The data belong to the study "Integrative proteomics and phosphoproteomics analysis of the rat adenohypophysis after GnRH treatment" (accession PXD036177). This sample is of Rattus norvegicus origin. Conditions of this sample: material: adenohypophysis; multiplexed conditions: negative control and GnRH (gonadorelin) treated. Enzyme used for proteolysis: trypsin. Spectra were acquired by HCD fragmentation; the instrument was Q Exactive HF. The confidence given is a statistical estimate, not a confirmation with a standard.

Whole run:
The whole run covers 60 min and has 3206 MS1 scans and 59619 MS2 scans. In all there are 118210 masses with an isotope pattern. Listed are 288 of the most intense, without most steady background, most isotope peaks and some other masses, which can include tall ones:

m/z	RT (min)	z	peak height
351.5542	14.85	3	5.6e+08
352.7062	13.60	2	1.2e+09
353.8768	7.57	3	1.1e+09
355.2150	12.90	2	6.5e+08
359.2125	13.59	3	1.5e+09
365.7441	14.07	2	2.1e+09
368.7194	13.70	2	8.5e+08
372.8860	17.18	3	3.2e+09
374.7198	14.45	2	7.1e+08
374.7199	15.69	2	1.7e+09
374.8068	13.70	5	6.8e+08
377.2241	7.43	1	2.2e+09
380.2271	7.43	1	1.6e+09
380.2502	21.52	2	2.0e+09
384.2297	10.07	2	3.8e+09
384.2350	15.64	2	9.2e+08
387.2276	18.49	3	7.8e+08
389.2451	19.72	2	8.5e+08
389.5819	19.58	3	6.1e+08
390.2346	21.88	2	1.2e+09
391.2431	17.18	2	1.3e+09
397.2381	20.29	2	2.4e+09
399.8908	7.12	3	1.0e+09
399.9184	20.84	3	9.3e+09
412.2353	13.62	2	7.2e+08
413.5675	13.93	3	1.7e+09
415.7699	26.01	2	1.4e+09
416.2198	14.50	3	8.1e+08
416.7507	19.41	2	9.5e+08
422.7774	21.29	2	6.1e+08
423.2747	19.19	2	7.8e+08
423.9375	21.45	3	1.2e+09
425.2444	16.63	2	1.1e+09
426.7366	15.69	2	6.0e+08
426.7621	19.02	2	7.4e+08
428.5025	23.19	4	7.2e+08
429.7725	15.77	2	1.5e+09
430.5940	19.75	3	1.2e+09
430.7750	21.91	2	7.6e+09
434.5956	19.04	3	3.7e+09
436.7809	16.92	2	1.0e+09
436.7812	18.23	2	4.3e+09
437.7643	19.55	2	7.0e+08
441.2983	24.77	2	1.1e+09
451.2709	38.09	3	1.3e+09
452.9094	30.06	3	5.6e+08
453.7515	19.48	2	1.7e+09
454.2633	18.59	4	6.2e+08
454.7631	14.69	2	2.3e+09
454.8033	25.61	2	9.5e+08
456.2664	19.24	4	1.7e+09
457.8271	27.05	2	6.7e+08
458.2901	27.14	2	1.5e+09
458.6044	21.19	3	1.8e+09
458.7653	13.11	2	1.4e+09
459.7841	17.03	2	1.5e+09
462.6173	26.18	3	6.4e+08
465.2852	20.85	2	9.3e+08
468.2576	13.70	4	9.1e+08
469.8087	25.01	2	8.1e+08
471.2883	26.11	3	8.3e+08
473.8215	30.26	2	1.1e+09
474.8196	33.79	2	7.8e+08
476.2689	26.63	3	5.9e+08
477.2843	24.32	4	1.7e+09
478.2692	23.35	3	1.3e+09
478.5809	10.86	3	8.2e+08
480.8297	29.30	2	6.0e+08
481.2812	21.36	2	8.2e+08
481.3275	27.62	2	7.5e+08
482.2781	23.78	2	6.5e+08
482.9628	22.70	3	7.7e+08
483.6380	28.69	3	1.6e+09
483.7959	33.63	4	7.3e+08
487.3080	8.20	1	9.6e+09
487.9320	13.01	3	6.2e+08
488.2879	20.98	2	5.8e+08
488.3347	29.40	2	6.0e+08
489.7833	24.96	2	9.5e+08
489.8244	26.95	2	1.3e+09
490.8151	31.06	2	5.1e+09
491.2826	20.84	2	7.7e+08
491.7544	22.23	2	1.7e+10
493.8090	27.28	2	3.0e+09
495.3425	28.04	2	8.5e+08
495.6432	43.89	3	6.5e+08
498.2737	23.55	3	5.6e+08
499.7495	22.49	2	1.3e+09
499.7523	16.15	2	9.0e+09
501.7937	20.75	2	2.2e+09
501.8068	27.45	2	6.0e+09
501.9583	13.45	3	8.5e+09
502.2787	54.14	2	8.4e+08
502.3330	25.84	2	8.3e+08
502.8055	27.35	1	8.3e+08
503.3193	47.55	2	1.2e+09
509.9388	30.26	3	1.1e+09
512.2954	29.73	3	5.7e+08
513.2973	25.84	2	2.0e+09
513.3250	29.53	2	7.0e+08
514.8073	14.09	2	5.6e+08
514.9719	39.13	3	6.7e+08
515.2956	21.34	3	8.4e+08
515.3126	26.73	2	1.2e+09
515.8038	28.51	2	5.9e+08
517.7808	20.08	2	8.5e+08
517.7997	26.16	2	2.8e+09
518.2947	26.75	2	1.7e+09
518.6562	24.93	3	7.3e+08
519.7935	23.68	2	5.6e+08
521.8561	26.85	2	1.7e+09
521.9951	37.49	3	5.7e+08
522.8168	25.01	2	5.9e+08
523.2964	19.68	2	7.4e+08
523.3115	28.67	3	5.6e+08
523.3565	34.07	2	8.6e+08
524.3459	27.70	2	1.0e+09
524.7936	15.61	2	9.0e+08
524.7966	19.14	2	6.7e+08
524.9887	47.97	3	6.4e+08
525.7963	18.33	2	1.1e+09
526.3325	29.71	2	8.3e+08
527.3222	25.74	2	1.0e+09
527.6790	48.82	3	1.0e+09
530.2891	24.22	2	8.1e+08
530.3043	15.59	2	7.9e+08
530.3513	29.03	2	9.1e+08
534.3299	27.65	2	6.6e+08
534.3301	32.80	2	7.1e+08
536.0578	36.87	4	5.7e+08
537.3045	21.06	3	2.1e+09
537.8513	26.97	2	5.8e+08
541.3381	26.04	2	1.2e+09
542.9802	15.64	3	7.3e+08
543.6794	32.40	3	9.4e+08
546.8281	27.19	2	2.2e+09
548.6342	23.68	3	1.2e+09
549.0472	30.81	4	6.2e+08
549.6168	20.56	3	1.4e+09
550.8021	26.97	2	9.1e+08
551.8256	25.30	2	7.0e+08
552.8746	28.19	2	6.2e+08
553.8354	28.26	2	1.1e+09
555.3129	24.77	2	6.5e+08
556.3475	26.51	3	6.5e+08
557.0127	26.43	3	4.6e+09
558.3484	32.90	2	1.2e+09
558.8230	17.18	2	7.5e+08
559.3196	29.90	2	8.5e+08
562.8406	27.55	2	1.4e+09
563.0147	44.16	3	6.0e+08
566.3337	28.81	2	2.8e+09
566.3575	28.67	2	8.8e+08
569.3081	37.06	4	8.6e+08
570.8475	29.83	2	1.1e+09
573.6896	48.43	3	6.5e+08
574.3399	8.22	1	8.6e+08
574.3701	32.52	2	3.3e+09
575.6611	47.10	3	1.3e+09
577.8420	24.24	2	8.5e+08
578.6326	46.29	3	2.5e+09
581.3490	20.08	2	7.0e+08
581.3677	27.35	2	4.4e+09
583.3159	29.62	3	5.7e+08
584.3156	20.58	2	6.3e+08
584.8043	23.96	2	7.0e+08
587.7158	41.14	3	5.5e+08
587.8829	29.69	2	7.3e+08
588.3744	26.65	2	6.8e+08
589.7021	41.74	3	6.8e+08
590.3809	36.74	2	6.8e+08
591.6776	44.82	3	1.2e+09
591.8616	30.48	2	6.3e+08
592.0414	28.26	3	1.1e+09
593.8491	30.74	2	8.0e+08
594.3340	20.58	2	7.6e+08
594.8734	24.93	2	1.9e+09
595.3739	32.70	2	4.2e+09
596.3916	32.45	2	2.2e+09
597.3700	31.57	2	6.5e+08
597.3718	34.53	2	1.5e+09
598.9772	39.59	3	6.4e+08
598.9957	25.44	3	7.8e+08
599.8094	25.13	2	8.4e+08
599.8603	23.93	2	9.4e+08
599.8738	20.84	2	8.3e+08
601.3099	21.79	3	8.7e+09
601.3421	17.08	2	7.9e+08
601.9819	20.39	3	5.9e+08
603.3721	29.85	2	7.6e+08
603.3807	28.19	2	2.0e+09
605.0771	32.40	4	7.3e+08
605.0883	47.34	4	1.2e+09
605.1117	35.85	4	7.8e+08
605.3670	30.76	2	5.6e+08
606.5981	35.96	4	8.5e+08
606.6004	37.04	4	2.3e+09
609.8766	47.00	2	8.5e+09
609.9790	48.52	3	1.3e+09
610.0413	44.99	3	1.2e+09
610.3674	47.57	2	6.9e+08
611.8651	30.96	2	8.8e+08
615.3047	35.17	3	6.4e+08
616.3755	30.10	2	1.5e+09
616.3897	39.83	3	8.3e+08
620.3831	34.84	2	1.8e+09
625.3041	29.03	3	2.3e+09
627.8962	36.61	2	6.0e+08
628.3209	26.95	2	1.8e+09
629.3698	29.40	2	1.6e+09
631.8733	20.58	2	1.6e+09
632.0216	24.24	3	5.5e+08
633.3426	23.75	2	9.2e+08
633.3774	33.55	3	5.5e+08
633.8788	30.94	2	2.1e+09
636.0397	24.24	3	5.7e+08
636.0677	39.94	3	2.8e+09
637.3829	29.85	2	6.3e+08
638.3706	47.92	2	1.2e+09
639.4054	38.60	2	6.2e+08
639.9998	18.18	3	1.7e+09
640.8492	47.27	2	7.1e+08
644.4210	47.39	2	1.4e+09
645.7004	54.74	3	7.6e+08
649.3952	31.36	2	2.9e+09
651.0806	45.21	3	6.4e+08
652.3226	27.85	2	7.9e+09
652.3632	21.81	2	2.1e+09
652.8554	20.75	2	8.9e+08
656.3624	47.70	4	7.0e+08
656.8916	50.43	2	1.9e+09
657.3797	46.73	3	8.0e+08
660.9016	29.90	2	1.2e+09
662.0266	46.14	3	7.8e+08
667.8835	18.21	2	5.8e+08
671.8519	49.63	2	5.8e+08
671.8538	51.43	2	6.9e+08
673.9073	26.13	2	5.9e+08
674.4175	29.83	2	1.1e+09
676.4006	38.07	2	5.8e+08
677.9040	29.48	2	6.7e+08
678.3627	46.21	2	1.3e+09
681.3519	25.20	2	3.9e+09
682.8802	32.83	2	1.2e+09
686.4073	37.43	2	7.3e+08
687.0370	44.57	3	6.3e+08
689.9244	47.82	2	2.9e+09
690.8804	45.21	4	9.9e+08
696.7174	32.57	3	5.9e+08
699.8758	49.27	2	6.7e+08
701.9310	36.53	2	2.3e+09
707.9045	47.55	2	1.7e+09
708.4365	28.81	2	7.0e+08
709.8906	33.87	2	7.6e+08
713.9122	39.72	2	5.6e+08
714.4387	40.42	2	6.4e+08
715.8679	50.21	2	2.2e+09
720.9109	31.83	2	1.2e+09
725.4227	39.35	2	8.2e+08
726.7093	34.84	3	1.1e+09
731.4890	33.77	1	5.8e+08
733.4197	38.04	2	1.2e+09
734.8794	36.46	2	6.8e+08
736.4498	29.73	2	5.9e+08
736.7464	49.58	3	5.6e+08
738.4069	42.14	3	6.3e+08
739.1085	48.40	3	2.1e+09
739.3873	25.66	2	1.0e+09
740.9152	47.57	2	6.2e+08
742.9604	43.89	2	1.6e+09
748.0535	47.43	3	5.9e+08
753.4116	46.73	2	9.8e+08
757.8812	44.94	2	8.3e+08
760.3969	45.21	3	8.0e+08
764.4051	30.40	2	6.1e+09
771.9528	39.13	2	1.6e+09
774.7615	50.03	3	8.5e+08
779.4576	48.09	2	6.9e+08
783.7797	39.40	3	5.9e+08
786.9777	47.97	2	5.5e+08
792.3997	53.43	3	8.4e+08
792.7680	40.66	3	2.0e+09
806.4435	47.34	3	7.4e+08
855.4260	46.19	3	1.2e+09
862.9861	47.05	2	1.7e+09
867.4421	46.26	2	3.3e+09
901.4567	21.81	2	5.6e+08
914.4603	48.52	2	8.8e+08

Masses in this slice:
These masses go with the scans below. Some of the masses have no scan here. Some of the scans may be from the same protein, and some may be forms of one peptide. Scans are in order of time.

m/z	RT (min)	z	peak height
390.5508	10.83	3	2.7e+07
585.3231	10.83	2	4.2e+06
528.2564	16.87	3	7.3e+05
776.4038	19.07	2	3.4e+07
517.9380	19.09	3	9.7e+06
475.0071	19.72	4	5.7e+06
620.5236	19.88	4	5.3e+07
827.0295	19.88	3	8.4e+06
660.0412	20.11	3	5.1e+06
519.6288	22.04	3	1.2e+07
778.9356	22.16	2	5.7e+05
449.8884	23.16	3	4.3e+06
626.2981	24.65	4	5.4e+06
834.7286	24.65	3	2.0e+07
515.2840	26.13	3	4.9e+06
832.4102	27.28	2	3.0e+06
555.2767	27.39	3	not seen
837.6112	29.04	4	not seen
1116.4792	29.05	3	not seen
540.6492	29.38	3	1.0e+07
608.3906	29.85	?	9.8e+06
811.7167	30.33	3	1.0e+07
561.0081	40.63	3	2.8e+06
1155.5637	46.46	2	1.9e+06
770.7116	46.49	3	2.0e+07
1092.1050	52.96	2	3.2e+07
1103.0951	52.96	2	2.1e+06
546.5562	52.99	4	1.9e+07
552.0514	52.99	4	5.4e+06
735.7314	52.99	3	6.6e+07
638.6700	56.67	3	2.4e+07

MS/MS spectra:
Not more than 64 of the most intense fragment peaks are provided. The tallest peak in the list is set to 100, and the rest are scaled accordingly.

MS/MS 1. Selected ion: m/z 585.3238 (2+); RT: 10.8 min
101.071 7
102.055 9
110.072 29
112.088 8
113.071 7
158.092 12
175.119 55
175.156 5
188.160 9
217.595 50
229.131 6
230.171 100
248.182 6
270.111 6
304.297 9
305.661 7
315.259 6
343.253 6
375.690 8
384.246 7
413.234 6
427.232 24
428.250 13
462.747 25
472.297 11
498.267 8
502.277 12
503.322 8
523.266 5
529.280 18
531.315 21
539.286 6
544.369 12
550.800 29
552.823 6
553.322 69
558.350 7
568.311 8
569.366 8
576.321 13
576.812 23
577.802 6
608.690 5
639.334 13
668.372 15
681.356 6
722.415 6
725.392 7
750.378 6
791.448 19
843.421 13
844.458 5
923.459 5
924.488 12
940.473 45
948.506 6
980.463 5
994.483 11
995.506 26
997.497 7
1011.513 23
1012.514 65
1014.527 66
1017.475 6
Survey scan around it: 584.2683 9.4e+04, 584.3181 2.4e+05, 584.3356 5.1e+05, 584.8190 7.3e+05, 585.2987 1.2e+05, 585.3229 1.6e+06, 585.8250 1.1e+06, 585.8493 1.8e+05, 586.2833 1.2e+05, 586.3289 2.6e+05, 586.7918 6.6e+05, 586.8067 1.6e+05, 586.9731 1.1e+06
Annotated peaks: immonium Q at 101.07, immonium H at 110.07, immonium R-NH3 at 112.09, y1-NH3 at 158.09, y1 at 175.12, y2-NH3 at 229.13, cleaved tag at 230.17, b2 at 384.25, b6^2 at 427.23, b7^2 at 462.75, b8^2 at 498.27, y5 at 502.28, a3 at 503.32, b3 at 531.32, parent-H2O^2 at 576.32, parent-NH3^2 at 576.81, y6 at 639.33, b4 at 668.37, b5 at 725.39, y8 at 843.42, b7 at 924.49
Candidate sequences:
* (+229.16)-PGFHGQAAR - high
From: Laminin subunit beta-2 (Lamb2, P15800)

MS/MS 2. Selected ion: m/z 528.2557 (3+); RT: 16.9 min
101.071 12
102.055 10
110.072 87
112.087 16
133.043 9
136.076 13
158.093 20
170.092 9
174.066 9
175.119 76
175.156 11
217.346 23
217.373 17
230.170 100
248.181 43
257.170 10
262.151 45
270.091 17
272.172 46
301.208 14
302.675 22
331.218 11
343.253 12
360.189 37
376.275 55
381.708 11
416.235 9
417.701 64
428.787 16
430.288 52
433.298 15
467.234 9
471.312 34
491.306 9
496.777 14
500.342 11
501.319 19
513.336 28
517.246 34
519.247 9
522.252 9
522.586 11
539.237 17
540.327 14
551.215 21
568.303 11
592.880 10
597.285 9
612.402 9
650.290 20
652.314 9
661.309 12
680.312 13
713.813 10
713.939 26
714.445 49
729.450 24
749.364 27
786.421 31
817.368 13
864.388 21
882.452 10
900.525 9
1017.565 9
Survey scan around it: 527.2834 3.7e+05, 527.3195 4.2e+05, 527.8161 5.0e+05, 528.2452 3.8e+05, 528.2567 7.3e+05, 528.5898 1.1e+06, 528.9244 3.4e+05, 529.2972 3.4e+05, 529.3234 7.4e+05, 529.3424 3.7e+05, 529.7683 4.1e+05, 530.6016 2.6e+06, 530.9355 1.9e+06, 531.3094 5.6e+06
Annotated peaks: immonium E at 102.06, immonium R-NH3 at 112.09, immonium C(cam) at 133.04, y1-NH3 at 158.09, y1 at 175.12, cleaved tag at 230.17, y2 at 262.15, b2^2 at 302.68, b3^2 at 360.19, b4^2 at 417.70, b5^2 at 467.23, parent-H2O^3 at 522.25, parent-NH3^3 at 522.59, y4 at 551.22, y5 at 650.29, b8^2 at 661.31, y6 at 749.36, b4-NH3 at 817.37, y7 at 864.39
Candidate sequences:
* (+229.16)-RW(+31.99)DDVVC(+57.02)ESR - fairly high
From: Laminin subunit beta-2 (Lamb2, P15800)

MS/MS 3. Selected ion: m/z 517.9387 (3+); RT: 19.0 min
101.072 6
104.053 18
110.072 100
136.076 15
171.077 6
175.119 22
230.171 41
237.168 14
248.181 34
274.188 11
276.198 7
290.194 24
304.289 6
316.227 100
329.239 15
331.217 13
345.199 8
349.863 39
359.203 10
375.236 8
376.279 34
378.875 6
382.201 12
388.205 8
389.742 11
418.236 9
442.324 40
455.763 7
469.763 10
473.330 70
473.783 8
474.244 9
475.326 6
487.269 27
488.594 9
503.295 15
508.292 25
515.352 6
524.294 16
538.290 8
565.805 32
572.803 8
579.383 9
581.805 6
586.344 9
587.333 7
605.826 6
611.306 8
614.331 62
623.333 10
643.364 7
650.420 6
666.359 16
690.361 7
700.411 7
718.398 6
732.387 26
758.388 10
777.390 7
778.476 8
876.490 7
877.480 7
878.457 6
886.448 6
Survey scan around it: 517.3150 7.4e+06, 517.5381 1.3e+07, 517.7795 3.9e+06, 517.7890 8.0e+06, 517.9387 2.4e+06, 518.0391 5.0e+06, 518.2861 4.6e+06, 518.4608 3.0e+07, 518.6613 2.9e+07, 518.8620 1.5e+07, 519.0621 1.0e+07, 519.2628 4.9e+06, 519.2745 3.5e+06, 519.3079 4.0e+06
Annotated peaks: immonium Q at 101.07, immonium Y at 136.08, y1 at 175.12, cleaved tag at 230.17, y2 at 274.19, a1 at 331.22, y3 at 375.24, b2 at 487.27, y4 at 503.30, b3 at 586.34, b4 at 643.36, y5 at 666.36, b5 at 758.39, y6-NH3 at 777.39, b6 at 886.45
Candidate sequences:
* (+229.16)-EQVGDQYQTVR - fairly high
From: Laminin subunit beta-2 (Lamb2, P15800)

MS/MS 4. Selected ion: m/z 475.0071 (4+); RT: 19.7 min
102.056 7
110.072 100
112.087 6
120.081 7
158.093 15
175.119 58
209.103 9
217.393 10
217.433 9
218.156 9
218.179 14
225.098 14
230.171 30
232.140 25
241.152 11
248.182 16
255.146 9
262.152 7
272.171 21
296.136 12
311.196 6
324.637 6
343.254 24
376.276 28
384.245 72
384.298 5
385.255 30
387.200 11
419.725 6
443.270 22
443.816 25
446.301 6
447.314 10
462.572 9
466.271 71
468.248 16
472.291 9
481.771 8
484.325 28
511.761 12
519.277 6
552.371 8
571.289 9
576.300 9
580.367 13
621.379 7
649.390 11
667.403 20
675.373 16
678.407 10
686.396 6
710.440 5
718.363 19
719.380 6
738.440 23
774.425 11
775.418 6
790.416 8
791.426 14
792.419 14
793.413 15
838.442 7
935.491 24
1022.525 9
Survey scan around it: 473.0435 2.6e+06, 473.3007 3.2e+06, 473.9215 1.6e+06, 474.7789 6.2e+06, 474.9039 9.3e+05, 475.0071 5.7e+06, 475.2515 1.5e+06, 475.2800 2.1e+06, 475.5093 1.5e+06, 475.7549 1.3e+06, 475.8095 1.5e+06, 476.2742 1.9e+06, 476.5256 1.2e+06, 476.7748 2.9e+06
Annotated peaks: immonium H at 110.07, immonium R-NH3 at 112.09, y1-NH3 at 158.09, y1 at 175.12, AH internal at 209.10, HS internal at 225.10, cleaved tag at 230.17, y2-NH3 at 255.15, y2 at 272.17, SAH internal at 296.14, y5^2 at 311.20, b2 at 384.25, y3 at 385.26, y10^3 at 387.20, y7^2 at 419.73, y8^2 at 468.25, b8^2 at 481.77, y4 at 484.33, y9^2 at 511.76, a4 at 552.37, y10-H2O^2 at 571.29, b4 at 580.37, y5 at 621.38, b5-H2O at 649.39, b5 at 667.40, y6 at 678.41, a6 at 710.44, b6 at 738.44, y7 at 838.44, y8 at 935.49, y9 at 1022.53
Candidate sequences:
* (+229.16)-PGPVSAHSPC(+57.02)GHVLPR - high
From: Laminin subunit beta-2 (Lamb2, P15800)

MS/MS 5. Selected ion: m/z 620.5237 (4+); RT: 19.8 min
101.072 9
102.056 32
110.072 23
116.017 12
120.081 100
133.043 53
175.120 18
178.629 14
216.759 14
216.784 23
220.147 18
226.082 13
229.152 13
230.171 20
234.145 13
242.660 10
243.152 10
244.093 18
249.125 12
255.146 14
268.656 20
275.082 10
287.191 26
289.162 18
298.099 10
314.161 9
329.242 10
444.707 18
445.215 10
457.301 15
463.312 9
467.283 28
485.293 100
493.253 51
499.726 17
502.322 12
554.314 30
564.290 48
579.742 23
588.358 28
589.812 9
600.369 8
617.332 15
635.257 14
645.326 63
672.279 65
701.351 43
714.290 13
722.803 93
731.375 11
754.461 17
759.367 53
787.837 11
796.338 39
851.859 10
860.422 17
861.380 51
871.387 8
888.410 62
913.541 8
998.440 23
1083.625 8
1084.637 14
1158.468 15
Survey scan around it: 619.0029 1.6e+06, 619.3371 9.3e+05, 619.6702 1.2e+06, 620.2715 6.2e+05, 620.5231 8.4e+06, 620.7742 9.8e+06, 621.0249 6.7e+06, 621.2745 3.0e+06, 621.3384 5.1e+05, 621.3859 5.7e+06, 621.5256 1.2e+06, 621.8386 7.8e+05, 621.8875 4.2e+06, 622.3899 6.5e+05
Annotated peaks: immonium Q at 101.07, immonium E at 102.06, immonium H at 110.07, immonium F at 120.08, immonium C(cam) at 133.04, y1 at 175.12, NE-H2O internal at 226.08, cleaved tag at 230.17, NE internal at 244.09, FT internal at 249.13, C(+57.02)N internal at 275.08, b1 at 287.19, y3 at 289.16, C(+57.02)H internal at 298.10, a3 at 457.30, b3-H2O at 467.28, b3 at 485.29, y5 at 493.25, y9^2 at 499.73, y6 at 564.29, y10^2 at 579.74, a4 at 617.33, y11-NH3^2 at 635.26, b4 at 645.33, y12^2 at 672.28, y7 at 701.35, y13-NH3^2 at 714.29, y13^2 at 722.80, a5 at 731.38, b5 at 759.37, y14^2 at 796.34, y15-H2O^2 at 851.86, y8 at 861.38, b6-NH3 at 871.39, b6 at 888.41, y9 at 998.44, y10 at 1158.47
Candidate sequences:
* (+229.16)-GPTC(+57.02)NEFTGQC(+57.02)HC(+57.02)HAGFGGR - high
From: Laminin subunit beta-2 (Lamb2, P15800)

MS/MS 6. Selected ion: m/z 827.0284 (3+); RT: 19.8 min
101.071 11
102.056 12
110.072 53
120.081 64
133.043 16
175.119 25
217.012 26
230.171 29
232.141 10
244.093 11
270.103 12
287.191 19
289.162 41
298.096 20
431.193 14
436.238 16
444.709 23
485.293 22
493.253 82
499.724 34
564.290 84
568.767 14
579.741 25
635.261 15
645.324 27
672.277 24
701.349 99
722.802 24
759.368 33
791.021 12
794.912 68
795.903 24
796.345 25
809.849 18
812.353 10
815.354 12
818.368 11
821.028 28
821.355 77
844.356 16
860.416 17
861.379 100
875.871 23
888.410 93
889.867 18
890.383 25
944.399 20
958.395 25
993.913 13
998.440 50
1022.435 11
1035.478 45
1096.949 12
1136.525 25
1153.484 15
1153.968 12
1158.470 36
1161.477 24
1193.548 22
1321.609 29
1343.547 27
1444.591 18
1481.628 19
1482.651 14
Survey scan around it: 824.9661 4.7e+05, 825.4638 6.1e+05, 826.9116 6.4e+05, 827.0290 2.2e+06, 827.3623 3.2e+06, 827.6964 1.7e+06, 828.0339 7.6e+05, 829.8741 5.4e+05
Same neutral mass as scan 5, in a different charge state and at about the same time. The peaks in common include scan 5's y7, y8, y9, y9^2, y10, y10^2, y12^2 and y13^2.
Annotated peaks: immonium Q at 101.07, immonium E at 102.06, immonium H at 110.07, immonium F at 120.08, immonium C(cam) at 133.04, y1 at 175.12, cleaved tag at 230.17, y2 at 232.14, NE internal at 244.09, C(+57.02)H-CO internal at 270.10, b1 at 287.19, y3 at 289.16, C(+57.02)H internal at 298.10, y8^2 at 431.19, b3 at 485.29, y5 at 493.25, y9^2 at 499.72, y6 at 564.29, y10^2 at 579.74, b4 at 645.32, y12^2 at 672.28, y7 at 701.35, y13^2 at 722.80, b5 at 759.37, b12^2 at 809.85, parent-H2O^3 at 821.03, parent-NH3^3 at 821.36, y8-NH3 at 844.36, a6 at 860.42, y8 at 861.38, b6 at 888.41, b13^2 at 889.87, b14^2 at 958.40, b15^2 at 993.91, y9 at 998.44, b16^2 at 1022.44, b7 at 1035.48, y19^2 at 1096.95, b8 at 1136.53, y10 at 1158.47, b9 at 1193.55, b10 at 1321.61, y12 at 1343.55, y13 at 1444.59, b11 at 1481.63
Candidate sequences:
* (+229.16)-GPTC(+57.02)NEFTGQC(+57.02)HC(+57.02)HAGFGGR - high
From: Laminin subunit beta-2 (Lamb2, P15800)

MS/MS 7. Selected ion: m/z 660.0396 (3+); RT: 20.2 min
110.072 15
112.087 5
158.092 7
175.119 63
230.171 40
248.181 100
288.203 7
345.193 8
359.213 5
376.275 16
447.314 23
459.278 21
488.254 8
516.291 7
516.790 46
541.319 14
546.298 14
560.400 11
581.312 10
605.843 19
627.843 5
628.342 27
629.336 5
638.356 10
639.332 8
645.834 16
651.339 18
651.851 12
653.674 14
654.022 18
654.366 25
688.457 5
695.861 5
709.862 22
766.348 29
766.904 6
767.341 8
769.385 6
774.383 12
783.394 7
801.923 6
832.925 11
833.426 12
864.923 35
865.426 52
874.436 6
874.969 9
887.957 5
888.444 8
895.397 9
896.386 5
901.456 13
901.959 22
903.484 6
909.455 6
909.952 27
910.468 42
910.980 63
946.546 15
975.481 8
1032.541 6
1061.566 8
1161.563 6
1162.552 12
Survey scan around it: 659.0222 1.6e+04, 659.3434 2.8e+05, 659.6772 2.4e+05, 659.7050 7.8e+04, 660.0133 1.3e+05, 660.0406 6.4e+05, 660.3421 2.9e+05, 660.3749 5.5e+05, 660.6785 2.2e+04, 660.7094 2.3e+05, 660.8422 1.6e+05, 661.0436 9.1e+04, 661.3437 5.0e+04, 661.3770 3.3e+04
Annotated peaks: cleaved tag at 230.17, y1 at 376.28, y2 at 447.31, b4^2 at 459.28, b5^2 at 516.79, y3 at 560.40, b6^2 at 581.31, b7^2 at 645.83, parent-NH3^3 at 654.37, y4 at 688.46, b8^2 at 709.86, b10^2 at 801.92, y6 at 946.55, y7 at 1061.57
Candidate sequences:
* (+229.16)-SQK(+229.16)DDEEQIAK(+229.16) - high
From: ESF1 homolog (Esf1, Q76MT4)

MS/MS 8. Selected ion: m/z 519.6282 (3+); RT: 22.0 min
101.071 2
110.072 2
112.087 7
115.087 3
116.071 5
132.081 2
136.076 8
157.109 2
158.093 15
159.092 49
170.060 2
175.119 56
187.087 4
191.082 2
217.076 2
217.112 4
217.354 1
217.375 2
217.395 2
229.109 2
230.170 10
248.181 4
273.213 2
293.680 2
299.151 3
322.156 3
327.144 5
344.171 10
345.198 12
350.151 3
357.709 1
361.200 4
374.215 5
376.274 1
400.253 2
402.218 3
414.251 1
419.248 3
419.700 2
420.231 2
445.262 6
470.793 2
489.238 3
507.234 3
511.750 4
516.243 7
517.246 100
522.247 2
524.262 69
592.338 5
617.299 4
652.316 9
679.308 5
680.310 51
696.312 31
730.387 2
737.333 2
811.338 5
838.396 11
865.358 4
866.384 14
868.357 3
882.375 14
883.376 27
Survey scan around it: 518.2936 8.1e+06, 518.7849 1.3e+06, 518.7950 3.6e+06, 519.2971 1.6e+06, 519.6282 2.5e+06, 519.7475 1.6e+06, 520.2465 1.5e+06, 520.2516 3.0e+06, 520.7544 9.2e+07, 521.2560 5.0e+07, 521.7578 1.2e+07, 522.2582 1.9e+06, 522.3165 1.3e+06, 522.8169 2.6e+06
Annotated peaks: immonium Q at 101.07, immonium R-NH3 at 112.09, y1-H2O at 157.11, y1-NH3 at 158.09, y1 at 175.12, cleaved tag at 230.17, b3^2 at 293.68, b4^2 at 357.71, y3 at 374.22, b5^2 at 414.25, b6^2 at 470.79, y4 at 489.24, b8^2 at 592.34, y5 at 617.30, y6 at 730.39
Candidate sequences:
* (+229.16)-RAEQLLQDAQR - high
From: Laminin subunit beta-2 (Lamb2, P15800)

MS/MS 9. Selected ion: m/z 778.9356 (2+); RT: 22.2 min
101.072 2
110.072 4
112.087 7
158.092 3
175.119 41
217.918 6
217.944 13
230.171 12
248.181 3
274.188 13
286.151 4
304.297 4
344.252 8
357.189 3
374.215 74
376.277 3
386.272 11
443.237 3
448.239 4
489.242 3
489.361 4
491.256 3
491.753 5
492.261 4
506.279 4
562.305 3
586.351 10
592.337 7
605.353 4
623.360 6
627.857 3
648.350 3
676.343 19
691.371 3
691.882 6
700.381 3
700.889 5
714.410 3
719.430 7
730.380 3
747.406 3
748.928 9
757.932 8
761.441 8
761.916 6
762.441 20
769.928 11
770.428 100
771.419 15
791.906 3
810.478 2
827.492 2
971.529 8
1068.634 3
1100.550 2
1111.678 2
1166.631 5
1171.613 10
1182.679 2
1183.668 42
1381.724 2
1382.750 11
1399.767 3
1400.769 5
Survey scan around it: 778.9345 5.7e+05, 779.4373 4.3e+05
The same neutral mass as scan 8, in a different charge state and at about the same time. Recurring here: that scan's b8^2, y1, y3, y4 and y6.
Annotated peaks: immonium Q at 101.07, immonium R-NH3 at 112.09, y1-NH3 at 158.09, y1 at 175.12, cleaved tag at 230.17, y2-NH3 at 286.15, y3-NH3 at 357.19, y3 at 374.22, b1 at 386.27, y4 at 489.24, b3 at 586.35, b8^2 at 592.34, b9^2 at 627.86, b10^2 at 691.88, b4 at 714.41, y6 at 730.38, parent-H2O^2 at 769.93, parent-NH3^2 at 770.43, b5-NH3 at 810.48, b5 at 827.49, y8 at 971.53, b7 at 1068.63, y9 at 1100.55, b8-NH3 at 1166.63, y10 at 1171.61, b8 at 1183.67, b10 at 1382.75
Candidate sequences:
* (+229.16)-RAEQLLQDAQR - fairly high
From: Laminin subunit beta-2 (Lamb2, P15800)

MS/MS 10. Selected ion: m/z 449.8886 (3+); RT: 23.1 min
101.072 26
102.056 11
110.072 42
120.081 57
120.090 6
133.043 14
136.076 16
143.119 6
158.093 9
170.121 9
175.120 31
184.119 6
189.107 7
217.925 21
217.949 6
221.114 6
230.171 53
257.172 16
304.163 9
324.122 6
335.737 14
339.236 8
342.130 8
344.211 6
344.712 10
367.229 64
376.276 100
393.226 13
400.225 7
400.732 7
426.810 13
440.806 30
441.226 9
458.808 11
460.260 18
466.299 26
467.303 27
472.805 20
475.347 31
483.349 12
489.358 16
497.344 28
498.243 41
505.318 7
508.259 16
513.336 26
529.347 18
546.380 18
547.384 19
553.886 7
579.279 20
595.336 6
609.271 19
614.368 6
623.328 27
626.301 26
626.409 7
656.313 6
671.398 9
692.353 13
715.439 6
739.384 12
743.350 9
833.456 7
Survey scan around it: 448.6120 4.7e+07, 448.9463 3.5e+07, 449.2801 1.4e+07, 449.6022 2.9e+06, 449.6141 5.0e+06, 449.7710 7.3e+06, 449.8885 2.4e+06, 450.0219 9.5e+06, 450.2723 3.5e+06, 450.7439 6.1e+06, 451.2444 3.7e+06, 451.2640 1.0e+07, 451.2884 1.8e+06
Annotated peaks: nothing assigned
Candidate sequences: none found

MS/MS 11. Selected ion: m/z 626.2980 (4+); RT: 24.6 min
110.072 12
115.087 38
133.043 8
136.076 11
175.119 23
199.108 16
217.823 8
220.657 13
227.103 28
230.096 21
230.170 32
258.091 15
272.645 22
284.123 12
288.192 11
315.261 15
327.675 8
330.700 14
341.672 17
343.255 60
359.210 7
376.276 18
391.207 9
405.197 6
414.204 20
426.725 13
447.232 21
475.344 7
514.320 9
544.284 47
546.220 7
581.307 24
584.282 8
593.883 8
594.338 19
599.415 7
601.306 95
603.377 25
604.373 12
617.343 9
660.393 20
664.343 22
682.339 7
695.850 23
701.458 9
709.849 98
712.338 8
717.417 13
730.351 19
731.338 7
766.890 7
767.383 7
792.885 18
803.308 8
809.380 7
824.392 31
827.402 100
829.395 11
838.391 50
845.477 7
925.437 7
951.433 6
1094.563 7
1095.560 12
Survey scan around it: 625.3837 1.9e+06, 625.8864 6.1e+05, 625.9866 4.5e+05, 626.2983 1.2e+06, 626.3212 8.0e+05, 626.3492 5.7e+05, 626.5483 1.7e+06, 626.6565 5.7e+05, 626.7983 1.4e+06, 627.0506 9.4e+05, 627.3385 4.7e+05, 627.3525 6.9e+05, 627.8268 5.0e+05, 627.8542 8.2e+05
Annotated peaks: immonium C(cam) at 133.04, immonium Y at 136.08, y1 at 175.12, PE-CO internal at 199.11, PE internal at 227.10, PC(+57.02)-CO internal at 230.10, cleaved tag at 230.17, PC(+57.02) internal at 258.09, y5^2 at 272.65, PEG internal at 284.12, a1 at 315.26, b1 at 343.26, y8-H2O^2 at 405.20, y8^2 at 414.20, y4 at 447.23, y5 at 544.28, b8^2 at 581.31, y6-NH3 at 584.28, y6 at 601.31, b3 at 603.38, b4 at 660.39, b10^2 at 709.85, y7-H2O at 712.34, b5 at 717.42, y7 at 730.35, y8 at 827.40, b12^2 at 838.39, b6 at 845.48, b14^2 at 951.43
Candidate sequences:
* (+229.16)-LPYGGQC(+57.02)RPC(+57.02)PC(+57.02)PEGPGSQR - high
From: Laminin subunit beta-2 (Lamb2, P15800)

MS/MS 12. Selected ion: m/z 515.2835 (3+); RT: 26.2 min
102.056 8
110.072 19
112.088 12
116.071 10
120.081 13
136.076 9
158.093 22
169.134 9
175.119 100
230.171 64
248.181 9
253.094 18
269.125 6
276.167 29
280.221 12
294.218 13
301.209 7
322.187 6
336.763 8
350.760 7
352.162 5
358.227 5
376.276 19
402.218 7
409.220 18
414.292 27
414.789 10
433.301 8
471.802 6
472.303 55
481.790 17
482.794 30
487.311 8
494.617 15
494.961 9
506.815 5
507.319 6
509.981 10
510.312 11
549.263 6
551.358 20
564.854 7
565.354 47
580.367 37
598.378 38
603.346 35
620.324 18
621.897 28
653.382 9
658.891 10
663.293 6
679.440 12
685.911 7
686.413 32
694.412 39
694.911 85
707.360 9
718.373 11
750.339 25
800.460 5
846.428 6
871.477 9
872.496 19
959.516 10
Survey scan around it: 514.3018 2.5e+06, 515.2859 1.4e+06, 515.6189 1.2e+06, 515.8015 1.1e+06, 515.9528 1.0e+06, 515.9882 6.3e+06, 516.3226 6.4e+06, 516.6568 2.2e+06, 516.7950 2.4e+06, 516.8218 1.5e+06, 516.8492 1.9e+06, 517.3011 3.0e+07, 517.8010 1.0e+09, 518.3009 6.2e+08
Annotated peaks: immonium R-NH3 at 112.09, y1-NH3 at 158.09, y1 at 175.12, cleaved tag at 230.17, y2 at 276.17, b1 at 301.21, b2 at 414.29, y5 at 549.26, b4-H2O at 580.37, b4 at 598.38, y7 at 750.34
Candidate sequences:
* (+229.16)-AIPSPVSNSADTR - high
From: Laminin subunit beta-2 (Lamb2, P15800)

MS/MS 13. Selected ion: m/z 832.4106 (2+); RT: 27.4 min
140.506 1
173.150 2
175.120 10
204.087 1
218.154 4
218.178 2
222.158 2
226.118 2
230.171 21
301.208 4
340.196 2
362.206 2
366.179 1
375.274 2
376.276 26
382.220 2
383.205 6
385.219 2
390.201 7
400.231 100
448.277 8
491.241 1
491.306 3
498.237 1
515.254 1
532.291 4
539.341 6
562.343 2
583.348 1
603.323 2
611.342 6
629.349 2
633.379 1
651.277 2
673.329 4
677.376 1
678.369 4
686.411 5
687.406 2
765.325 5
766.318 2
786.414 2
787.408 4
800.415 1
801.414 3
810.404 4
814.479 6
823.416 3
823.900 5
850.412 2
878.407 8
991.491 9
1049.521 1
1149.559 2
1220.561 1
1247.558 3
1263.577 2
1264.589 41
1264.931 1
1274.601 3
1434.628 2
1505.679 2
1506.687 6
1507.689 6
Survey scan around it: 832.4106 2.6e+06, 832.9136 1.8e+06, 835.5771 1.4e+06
Annotated peaks: y1 at 175.12, PQ internal at 226.12, cleaved tag at 230.17, a1 at 362.21, y3-H2O at 382.22, y3-NH3 at 383.21, b1 at 390.20, y3 at 400.23, b2 at 491.24, y4-NH3 at 498.24, y4 at 515.25, b3 at 651.28, y6 at 673.33, b4 at 765.33, y7 at 786.41, parent-H2O^2 at 823.42, parent-NH3^2 at 823.90, a5 at 850.41, b5 at 878.41, b6 at 991.49, b8 at 1149.56, b9-NH3 at 1247.56, b9 at 1264.59, y11 at 1274.60
Candidate sequences:
* (+229.16)-C(+57.02)TC(+57.02)NLLGTDPQR - high
From: Laminin subunit beta-2 (Lamb2, P15800)

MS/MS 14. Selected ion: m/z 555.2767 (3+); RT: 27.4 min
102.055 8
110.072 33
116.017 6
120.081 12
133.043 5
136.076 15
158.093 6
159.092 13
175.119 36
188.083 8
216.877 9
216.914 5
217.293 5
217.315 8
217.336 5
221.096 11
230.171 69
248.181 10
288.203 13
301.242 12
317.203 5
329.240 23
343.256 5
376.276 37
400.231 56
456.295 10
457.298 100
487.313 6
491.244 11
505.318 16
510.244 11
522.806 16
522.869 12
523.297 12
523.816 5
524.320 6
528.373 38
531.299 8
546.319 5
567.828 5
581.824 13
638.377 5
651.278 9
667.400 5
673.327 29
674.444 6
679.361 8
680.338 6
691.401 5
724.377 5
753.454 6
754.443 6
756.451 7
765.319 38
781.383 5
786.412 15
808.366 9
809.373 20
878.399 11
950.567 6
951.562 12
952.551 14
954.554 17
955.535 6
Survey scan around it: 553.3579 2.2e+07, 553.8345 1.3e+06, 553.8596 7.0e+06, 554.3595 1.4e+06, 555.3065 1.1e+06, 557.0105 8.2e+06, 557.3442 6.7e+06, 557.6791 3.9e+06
The same neutral mass as scan 13, at another charge and at about the same time. The peaks in common include scan 13's b2, b3, b4, b5, y1, y3, y6 and y7.
Annotated peaks: immonium C(cam) at 133.04, y1-NH3 at 158.09, y1 at 175.12, cleaved tag at 230.17, y3 at 400.23, b2 at 491.24, b3 at 651.28, y6 at 673.33, b4 at 765.32, y7 at 786.41, b5 at 878.40
Candidate sequences:
* (+229.16)-C(+57.02)TC(+57.02)NLLGTDPQR - high
From: Laminin subunit beta-2 (Lamb2, P15800)

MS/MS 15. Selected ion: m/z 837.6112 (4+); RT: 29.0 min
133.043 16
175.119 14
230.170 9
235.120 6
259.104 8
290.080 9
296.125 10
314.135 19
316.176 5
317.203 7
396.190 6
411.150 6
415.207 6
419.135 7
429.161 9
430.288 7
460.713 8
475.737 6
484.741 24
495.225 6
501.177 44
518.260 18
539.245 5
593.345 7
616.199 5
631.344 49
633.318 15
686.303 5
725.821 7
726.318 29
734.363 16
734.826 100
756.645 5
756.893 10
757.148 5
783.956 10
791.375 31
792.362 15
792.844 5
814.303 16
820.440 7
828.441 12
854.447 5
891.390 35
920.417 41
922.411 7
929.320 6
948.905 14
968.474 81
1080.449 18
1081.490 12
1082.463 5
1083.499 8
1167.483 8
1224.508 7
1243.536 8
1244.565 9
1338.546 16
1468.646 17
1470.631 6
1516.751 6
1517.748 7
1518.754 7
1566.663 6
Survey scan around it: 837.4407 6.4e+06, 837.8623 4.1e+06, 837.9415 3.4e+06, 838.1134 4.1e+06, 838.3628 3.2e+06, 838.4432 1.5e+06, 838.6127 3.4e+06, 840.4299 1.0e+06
Annotated peaks: immonium C(cam) at 133.04, y1 at 175.12, cleaved tag at 230.17, PH internal at 235.12, SGN internal at 259.10, C(+57.02)E internal at 290.08, DPT-H2O internal at 296.13, DPT internal at 314.14, C(+57.02)SGN internal at 419.14, DPTD internal at 429.16, y8-H2O^2 at 475.74, y8^2 at 484.74, PGAC(+57.02)D internal at 501.18, b2 at 518.26, PTDPGA internal at 539.25, b3 at 631.34, y5 at 633.32, y12^2 at 686.30, y13-H2O^2 at 725.82, y13-NH3^2 at 726.32, y6 at 734.36, y13^2 at 734.83, b4 at 791.38, y16^2 at 891.39, b5 at 920.42, y17^2 at 948.91, y8 at 968.47, b6 at 1080.45, y20-NH3^2 at 1082.46, y9 at 1083.50, b7 at 1167.48, b8 at 1224.51, y10 at 1243.54, b9 at 1338.55, y13 at 1468.65, b11 at 1566.66
Candidate sequences:
* (+229.16)-C(+57.02)QLC(+57.02)EC(+57.02)SGNIDPTDPGAC(+57.02)DPHTGQC(+57.02)LR - high
From: Laminin subunit beta-2 (Lamb2, P15800)

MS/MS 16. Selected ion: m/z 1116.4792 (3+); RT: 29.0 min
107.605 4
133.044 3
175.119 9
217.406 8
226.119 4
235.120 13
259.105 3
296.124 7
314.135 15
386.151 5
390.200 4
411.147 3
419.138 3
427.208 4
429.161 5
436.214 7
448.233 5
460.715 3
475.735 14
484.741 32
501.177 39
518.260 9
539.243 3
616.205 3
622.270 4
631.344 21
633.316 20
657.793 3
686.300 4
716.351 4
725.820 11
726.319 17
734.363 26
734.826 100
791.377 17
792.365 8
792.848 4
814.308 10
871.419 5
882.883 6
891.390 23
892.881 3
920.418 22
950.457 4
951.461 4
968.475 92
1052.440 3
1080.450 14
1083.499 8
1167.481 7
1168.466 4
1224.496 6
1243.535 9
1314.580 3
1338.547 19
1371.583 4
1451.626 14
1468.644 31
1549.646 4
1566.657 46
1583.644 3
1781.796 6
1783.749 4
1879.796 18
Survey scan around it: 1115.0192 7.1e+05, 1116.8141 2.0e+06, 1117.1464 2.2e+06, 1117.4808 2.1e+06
The same neutral mass as scan 15, at another charge and at about the same time. Shared peaks include scan 15's y8, y8^2, y9, y10, y12^2, y13, y13^2 and y16^2.
Annotated peaks: immonium C(cam) at 133.04, y1 at 175.12, PGA internal at 226.12, PH internal at 235.12, SGN internal at 259.11, DPT-H2O internal at 296.12, DPT internal at 314.14, PGAC(+57.02) internal at 386.15, b1 at 390.20, C(+57.02)SGN internal at 419.14, y7-H2O^2 at 427.21, DPTD internal at 429.16, y7^2 at 436.21, y3 at 448.23, y8-H2O^2 at 475.74, y8^2 at 484.74, PGAC(+57.02)D internal at 501.18, b2 at 518.26, PTDPGA internal at 539.24, y10^2 at 622.27, b3 at 631.34, y5 at 633.32, y11^2 at 657.79, y12^2 at 686.30, y6-H2O at 716.35, y13-H2O^2 at 725.82, y13-NH3^2 at 726.32, y6 at 734.36, y13^2 at 734.83, b4 at 791.38, y7 at 871.42, y16-NH3^2 at 882.88, y16^2 at 891.39, b5 at 920.42, y8-H2O at 950.46, y8-H2O+i at 951.46, y8 at 968.48, b6 at 1080.45, y9 at 1083.50, b7 at 1167.48, b8 at 1224.50, y10 at 1243.54, y11 at 1314.58, b9 at 1338.55, y12 at 1371.58, b10 at 1451.63, y13 at 1468.64, b11 at 1566.66, b14 at 1879.80
Candidate sequences:
* (+229.16)-C(+57.02)QLC(+57.02)EC(+57.02)SGNIDPTDPGAC(+57.02)DPHTGQC(+57.02)LR - high
From: Laminin subunit beta-2 (Lamb2, P15800)

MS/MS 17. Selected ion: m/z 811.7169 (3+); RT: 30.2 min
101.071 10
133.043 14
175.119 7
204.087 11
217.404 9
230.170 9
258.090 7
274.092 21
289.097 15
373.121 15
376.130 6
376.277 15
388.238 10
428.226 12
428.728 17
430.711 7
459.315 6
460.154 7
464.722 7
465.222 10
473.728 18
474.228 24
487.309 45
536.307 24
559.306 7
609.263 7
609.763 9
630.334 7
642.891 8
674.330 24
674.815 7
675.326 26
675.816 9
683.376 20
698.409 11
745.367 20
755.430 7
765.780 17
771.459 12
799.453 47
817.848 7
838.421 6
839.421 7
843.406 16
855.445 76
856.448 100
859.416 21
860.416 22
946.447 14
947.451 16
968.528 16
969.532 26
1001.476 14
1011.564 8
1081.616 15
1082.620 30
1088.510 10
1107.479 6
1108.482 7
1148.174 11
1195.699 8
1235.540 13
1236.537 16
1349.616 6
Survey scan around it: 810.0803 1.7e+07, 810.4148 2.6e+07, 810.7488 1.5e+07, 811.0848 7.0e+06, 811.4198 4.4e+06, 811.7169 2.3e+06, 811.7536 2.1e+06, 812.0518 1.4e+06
Annotated peaks: immonium C(cam) at 133.04, cleaved tag at 230.17, PC(+57.02)D internal at 373.12, y1 at 376.28, b2 at 388.24, a3 at 459.32, PC(+57.02)DS internal at 460.15, b3 at 487.31, y2 at 536.31, y3 at 683.38, b6 at 698.41, a7 at 771.46, b7 at 799.45, y12^2 at 817.85, y4 at 843.41, y6 at 1001.48, y7 at 1088.51
Candidate sequences:
* (+229.16)-GTVPGGTPC(+57.02)DSSSGTC(+57.02)FC(+57.02)K(+229.16) - high
From: Laminin subunit beta-2 (Lamb2, P15800)

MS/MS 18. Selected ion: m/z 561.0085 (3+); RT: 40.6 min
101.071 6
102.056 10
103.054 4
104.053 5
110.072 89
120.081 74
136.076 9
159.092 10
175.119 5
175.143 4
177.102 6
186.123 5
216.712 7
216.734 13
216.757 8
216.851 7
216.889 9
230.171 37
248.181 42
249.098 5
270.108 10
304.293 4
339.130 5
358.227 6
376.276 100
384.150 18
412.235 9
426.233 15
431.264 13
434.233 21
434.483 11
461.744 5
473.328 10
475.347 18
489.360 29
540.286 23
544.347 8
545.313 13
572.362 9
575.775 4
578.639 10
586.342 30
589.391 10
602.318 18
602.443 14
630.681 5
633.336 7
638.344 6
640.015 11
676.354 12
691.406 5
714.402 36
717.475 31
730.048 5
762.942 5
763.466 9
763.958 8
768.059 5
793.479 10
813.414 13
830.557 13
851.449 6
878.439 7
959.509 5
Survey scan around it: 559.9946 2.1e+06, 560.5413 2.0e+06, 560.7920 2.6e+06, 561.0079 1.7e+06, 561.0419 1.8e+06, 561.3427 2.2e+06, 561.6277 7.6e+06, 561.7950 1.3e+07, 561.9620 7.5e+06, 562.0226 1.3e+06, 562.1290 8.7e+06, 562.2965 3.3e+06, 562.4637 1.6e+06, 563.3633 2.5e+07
Annotated peaks: immonium Q at 101.07, immonium H at 110.07, cleaved tag at 230.17, b1 at 358.23, y1 at 376.28, b5^2 at 426.23, y2 at 489.36, b7^2 at 540.29, b3 at 586.34, y3 at 602.44, b4 at 714.40, y4 at 717.48, y5 at 830.56, b5 at 851.45
Candidate sequences:
* (+229.16)-QLDQHLDILK(+229.16) - high
From: Laminin subunit beta-2 (Lamb2, P15800)

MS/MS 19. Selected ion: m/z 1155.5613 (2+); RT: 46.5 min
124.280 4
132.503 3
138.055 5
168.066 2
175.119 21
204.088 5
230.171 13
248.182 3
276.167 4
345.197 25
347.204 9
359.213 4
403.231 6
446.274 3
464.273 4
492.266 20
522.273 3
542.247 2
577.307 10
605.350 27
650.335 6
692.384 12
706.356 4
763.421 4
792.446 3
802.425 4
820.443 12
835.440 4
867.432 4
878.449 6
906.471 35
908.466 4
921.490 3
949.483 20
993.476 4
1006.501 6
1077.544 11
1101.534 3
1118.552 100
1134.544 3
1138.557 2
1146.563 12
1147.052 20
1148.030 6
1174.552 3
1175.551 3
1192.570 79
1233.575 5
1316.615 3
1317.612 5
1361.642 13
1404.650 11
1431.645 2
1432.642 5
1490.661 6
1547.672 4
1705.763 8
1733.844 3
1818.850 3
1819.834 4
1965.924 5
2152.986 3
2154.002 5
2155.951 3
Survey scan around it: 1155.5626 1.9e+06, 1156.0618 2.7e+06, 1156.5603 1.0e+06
Annotated peaks: y1 at 175.12, cleaved tag at 230.17, y2 at 276.17, b1 at 345.20, y3 at 347.20, y4 at 446.27, a2 at 464.27, b2 at 492.27, PDSIE internal at 542.25, b3 at 605.35, b4 at 692.38, y6 at 706.36, a5 at 792.45, b5-H2O at 802.43, b5 at 820.44, y8 at 906.47, a6 at 921.49, b6 at 949.48, b7 at 1006.50, b8 at 1077.54, y10-NH3 at 1101.53, y10 at 1118.55, parent-H2O^2 at 1146.56, parent-NH3^2 at 1147.05, b9-H2O at 1174.55, b9-NH3 at 1175.55, b9 at 1192.57, y11 at 1233.58, y13 at 1361.64, b11 at 1404.65, y16 at 1705.76, y17 at 1818.85, y18 at 1965.92
Candidate sequences:
* (+229.16)-DFLSQEGADPDSIEMVATR - high
From: Laminin subunit beta-2 (Lamb2, P15800)

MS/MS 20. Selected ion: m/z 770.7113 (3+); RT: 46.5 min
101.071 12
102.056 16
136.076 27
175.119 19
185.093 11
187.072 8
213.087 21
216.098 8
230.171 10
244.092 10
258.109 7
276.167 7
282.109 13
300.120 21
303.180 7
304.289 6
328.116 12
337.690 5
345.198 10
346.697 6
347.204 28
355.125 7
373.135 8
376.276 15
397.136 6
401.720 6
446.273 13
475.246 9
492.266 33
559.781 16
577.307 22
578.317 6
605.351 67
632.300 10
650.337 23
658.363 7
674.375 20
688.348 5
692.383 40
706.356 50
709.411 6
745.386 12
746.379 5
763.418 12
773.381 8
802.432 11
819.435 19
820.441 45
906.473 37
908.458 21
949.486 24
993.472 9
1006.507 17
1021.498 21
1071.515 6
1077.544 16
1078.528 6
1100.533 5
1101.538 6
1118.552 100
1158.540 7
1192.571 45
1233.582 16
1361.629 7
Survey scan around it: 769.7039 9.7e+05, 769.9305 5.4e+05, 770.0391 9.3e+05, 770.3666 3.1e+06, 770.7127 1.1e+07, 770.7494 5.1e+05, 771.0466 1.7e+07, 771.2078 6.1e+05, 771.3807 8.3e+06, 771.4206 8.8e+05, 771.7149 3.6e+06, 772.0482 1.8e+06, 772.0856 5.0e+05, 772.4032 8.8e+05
The same neutral mass as scan 19, at another charge and at about the same time. Shared peaks include scan 19's y2, y3, y4, y6, y8, y10, y11 and y13.
Annotated peaks: immonium Q at 101.07, immonium E at 102.06, y1 at 175.12, DP-CO internal at 185.09, EG internal at 187.07, DP internal at 213.09, SQ internal at 216.10, cleaved tag at 230.17, GAD internal at 244.09, QE internal at 258.11, y2 at 276.17, PDS-H2O internal at 282.11, PDS internal at 300.12, DPD internal at 328.12, b1 at 345.20, y3 at 347.20, EGAD internal at 373.14, y4 at 446.27, b2 at 492.27, y10^2 at 559.78, b3 at 605.35, b4-H2O at 674.38, y6-H2O at 688.35, b4 at 692.38, y6 at 706.36, b5-H2O at 802.43, y7 at 819.44, b5 at 820.44, y8 at 906.47, b6 at 949.49, b7 at 1006.51, y9 at 1021.50, b8 at 1077.54, y10-H2O at 1100.53, y10-H2O+i at 1101.54, y10 at 1118.55, b9 at 1192.57, y11 at 1233.58, y13 at 1361.63
Candidate sequences:
* (+229.16)-DFLSQEGADPDSIEMVATR - high
From: Laminin subunit beta-2 (Lamb2, P15800)

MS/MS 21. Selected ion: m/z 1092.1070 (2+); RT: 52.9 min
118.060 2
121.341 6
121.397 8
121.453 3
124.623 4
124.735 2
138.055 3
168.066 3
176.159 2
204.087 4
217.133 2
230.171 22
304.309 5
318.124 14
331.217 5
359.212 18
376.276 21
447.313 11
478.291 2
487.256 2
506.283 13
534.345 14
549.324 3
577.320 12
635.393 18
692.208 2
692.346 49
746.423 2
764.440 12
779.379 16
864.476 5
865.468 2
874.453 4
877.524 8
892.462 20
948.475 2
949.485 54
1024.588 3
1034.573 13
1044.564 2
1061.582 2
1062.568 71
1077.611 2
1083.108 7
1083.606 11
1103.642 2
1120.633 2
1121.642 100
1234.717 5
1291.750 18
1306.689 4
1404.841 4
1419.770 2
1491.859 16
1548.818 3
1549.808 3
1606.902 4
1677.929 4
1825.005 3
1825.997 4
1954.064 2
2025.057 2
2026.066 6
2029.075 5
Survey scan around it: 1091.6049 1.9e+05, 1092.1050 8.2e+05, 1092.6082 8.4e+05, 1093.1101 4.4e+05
Annotated peaks: cleaved tag at 230.17, a1 at 331.22, b1 at 359.21, y1 at 376.28, y2 at 447.31, a2 at 478.29, PFLE internal at 487.26, b2 at 506.28, y3 at 534.35, a3 at 549.32, b3 at 577.32, y4 at 635.39, b4 at 692.35, y5 at 764.44, b5 at 779.38, b6-H2O at 874.45, y6 at 877.52, b6 at 892.46, b7 at 949.49, y7 at 1024.59, a8 at 1034.57, b8-H2O at 1044.56, b8 at 1062.57, parent-H2O^2 at 1083.11, parent-H2O^2+i at 1083.61, y8 at 1121.64, y9 at 1234.72, y10 at 1291.75, b10 at 1306.69, y11 at 1404.84, b11 at 1419.77, y12 at 1491.86, b12 at 1548.82, b12+i at 1549.81, y13 at 1606.90, y14 at 1677.93, y15 at 1825.01, y15+i at 1826.00
Candidate sequences:
* (+229.16)-EFADSLGIPFLETSAK(+229.16) - high
From: Ras-related protein Rab-1A (Rab1A, Q6NYB7)

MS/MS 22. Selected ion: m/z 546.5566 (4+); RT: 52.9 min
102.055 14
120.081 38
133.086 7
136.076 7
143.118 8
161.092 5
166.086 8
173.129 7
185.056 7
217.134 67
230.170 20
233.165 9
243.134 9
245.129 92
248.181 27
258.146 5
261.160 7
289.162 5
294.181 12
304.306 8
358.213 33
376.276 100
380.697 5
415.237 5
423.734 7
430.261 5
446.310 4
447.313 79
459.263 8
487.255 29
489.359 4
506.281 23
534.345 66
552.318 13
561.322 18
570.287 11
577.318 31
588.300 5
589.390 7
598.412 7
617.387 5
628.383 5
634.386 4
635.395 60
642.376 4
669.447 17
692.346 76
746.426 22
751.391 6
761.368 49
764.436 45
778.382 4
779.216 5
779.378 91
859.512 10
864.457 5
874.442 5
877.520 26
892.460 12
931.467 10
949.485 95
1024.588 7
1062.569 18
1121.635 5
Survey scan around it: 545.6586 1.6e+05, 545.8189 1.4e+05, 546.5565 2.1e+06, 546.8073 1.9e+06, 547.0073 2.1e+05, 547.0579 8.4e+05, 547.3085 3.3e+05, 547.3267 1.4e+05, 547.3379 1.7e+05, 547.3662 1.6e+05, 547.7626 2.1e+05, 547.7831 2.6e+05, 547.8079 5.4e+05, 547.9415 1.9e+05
The same neutral mass as scan 21, in a different charge state and at about the same time. Recurring here: that scan's y1, y2, y3, y4, y5, y6, y7 and y8.
Annotated peaks: immonium E at 102.06, immonium F at 120.08, PF-CO internal at 217.13, cleaved tag at 230.17, FL-CO internal at 233.17, LE internal at 243.13, PF internal at 245.13, SLG internal at 258.15, FL internal at 261.16, IPF internal at 358.21, y1 at 376.28, GIPF internal at 415.24, y6-H2O^2 at 430.26, y2 at 447.31, PFLE internal at 487.26, b2 at 506.28, y3 at 534.35, y8-H2O^2 at 552.32, y8^2 at 561.32, b3 at 577.32, PFLET internal at 588.30, y4-H2O at 617.39, y4 at 635.40, b4 at 692.35, b5-H2O at 761.37, y5 at 764.44, b5 at 779.38, y6-H2O at 859.51, y6 at 877.52, b6 at 892.46, b7-H2O at 931.47, b7 at 949.49, y7 at 1024.59, b8 at 1062.57, y8 at 1121.64
Candidate sequences:
* (+229.16)-EFADSLGIPFLETSAK(+229.16) - high
From: Ras-related protein Rab-1A (Rab1A, Q6NYB7)

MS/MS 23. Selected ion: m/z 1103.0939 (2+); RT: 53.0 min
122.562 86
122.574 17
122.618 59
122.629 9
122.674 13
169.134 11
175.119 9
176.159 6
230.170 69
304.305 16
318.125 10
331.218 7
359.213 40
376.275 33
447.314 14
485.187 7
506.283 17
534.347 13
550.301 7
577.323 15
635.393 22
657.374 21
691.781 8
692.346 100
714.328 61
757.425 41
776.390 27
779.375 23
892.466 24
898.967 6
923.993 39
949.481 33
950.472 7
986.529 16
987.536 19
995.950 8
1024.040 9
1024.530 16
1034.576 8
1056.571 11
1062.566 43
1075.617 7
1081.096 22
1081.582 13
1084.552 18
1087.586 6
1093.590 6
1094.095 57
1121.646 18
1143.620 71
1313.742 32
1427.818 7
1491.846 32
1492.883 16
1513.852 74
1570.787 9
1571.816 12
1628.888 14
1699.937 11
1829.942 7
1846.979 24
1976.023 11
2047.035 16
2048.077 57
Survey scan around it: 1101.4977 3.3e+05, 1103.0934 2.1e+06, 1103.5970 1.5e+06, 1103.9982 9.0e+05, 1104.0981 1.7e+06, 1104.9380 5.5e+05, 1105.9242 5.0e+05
Against scan 21, this peptide measures about 21.97 Da heavier. Recurring here: that scan's b5, b6, b7, b8, y1, y2, y3 and y4. Moved by the same mass: that scan's b12 to 1570.79, y8 to 1143.62, y10 to 1313.74, y12 to 1513.85, y13 to 1628.89.
Annotated peaks: cleaved tag at 230.17, a1 at 331.22, b1 at 359.21, y1 at 376.28, y2 at 447.31, b2 at 506.28, y3 at 534.35, b3 at 577.32, y4 at 635.39, y10^2 at 657.37, b4 at 692.35, y12^2 at 757.43, b5 at 779.38, b6 at 892.47, y15^2 at 923.99, b7 at 949.48, a8 at 1034.58, b8 at 1062.57, parent-H2O^2 at 1094.10, y8 at 1143.62, y10 at 1313.74, y12 at 1513.85, b12 at 1570.79, y13 at 1628.89, y14 at 1699.94, b15 at 1829.94, y15 at 1846.98
Candidate sequences:
* (+229.16)-EFADSLGIPFLETSAK(+229.16) + a sodium ion in place of a proton (+21.982 Da) (site open) - fairly high
From: Ras-related protein Rab-1A (Rab1A, Q6NYB7)

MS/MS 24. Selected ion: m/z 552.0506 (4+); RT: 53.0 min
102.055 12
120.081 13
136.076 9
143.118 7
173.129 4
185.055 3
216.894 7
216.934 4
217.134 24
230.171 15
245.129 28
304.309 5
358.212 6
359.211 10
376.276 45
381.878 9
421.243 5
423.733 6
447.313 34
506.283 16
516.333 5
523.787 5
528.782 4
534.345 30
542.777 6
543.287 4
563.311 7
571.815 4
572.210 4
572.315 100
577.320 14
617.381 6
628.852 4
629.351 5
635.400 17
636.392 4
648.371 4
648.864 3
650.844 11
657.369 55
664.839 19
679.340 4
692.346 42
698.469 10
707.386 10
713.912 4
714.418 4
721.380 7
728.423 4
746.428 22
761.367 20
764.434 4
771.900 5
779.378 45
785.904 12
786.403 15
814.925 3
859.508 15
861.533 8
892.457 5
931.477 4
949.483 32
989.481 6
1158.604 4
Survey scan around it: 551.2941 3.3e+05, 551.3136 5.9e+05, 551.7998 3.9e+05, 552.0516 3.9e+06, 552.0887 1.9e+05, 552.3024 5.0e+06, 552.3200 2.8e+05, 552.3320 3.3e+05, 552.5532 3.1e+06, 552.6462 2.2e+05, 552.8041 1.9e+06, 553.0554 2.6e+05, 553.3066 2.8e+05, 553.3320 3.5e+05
Same neutral mass as scan 23, in a different charge state and at about the same time. Recurring here: scan 23's b5, b6, b7, y1, y2, y3, y4 and y10^2.
Annotated peaks: immonium E at 102.06, immonium F at 120.08, PF-CO internal at 217.13, cleaved tag at 230.17, PF internal at 245.13, IPF internal at 358.21, b1 at 359.21, y1 at 376.28, y2 at 447.31, b2 at 506.28, y3-H2O at 516.33, y7^2 at 523.79, y3 at 534.35, y8-H2O^2 at 563.31, y8^2 at 572.32, b3 at 577.32, y4-H2O at 617.38, y9^2 at 628.85, y9^2+i at 629.35, y4 at 635.40, y10^2 at 657.37, b4 at 692.35, y11^2 at 713.91, y11^2+i at 714.42, b5-H2O at 761.37, b5 at 779.38, b6 at 892.46, b7-H2O at 931.48, b7 at 949.48
Candidate sequences:
* (+229.16)-EFADSLGIPFLETSAK(+229.16) and a sodium ion in place of a proton (+21.982 Da), position not fixed by the fragments - fairly high
From: Ras-related protein Rab-1A (Rab1A, Q6NYB7)

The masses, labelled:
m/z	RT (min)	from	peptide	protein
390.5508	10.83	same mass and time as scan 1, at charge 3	(+229.16)-PGFHGQAAR	Lamb2
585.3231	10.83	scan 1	(+229.16)-PGFHGQAAR	Lamb2
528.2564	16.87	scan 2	(+229.16)-RW(+31.99)DDVVC(+57.02)ESR	Lamb2
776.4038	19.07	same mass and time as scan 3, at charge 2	(+229.16)-EQVGDQYQTVR	Lamb2
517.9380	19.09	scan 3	(+229.16)-EQVGDQYQTVR	Lamb2
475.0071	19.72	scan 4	(+229.16)-PGPVSAHSPC(+57.02)GHVLPR	Lamb2
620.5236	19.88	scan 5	(+229.16)-GPTC(+57.02)NEFTGQC(+57.02)HC(+57.02)HAGFGGR	Lamb2
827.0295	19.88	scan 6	(+229.16)-GPTC(+57.02)NEFTGQC(+57.02)HC(+57.02)HAGFGGR	Lamb2
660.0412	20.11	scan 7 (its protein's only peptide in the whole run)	(+229.16)-SQK(+229.16)DDEEQIAK(+229.16)	Esf1 (rests on one peptide)
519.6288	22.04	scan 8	(+229.16)-RAEQLLQDAQR	Lamb2
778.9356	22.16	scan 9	(+229.16)-RAEQLLQDAQR	Lamb2
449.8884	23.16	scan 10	unknown	-
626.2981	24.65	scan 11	(+229.16)-LPYGGQC(+57.02)RPC(+57.02)PC(+57.02)PEGPGSQR	Lamb2
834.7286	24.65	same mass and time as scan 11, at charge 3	(+229.16)-LPYGGQC(+57.02)RPC(+57.02)PC(+57.02)PEGPGSQR	Lamb2
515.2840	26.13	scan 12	(+229.16)-AIPSPVSNSADTR	Lamb2
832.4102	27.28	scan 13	(+229.16)-C(+57.02)TC(+57.02)NLLGTDPQR	Lamb2
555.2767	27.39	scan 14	(+229.16)-C(+57.02)TC(+57.02)NLLGTDPQR	Lamb2
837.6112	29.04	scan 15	(+229.16)-C(+57.02)QLC(+57.02)EC(+57.02)SGNIDPTDPGAC(+57.02)DPHTGQC(+57.02)LR	Lamb2
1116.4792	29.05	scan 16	(+229.16)-C(+57.02)QLC(+57.02)EC(+57.02)SGNIDPTDPGAC(+57.02)DPHTGQC(+57.02)LR	Lamb2
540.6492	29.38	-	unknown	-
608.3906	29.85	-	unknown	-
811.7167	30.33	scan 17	(+229.16)-GTVPGGTPC(+57.02)DSSSGTC(+57.02)FC(+57.02)K(+229.16)	Lamb2
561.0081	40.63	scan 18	(+229.16)-QLDQHLDILK(+229.16)	Lamb2
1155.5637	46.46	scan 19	(+229.16)-DFLSQEGADPDSIEMVATR	Lamb2
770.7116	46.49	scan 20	(+229.16)-DFLSQEGADPDSIEMVATR	Lamb2
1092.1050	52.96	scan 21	(+229.16)-EFADSLGIPFLETSAK(+229.16)	Rab1A
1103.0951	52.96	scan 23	(+229.16)-EFADSLGIPFLETSAK(+229.16), carrying a sodium ion in place of a proton (+21.982 Da) at an undetermined site	Rab1A
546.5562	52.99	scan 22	(+229.16)-EFADSLGIPFLETSAK(+229.16)	Rab1A
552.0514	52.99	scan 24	(+229.16)-EFADSLGIPFLETSAK(+229.16) with a sodium ion in place of a proton (+21.982 Da); the site is not settled	Rab1A
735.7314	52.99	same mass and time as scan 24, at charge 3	(+229.16)-EFADSLGIPFLETSAK(+229.16) with a sodium ion in place of a proton (+21.982 Da); the site is not settled	Rab1A
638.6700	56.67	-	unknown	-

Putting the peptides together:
- Scans 1, 2, 3, 4, 5, 6, 8, 9, 11, 12, 13, 14, 15, 16, 17, 18, 19 and 20: 13 peptides of Laminin subunit beta-2 (Lamb2, P15800). These scans cover residues 199-208, 479-497, 648-663, 921-940, 986-1012, 1027-1035, 1041-1052, 1107-1126, 1316-1325, 1356-1368, 1524-1542, 1585-1595 and 1707-1717 of its 1801 residues.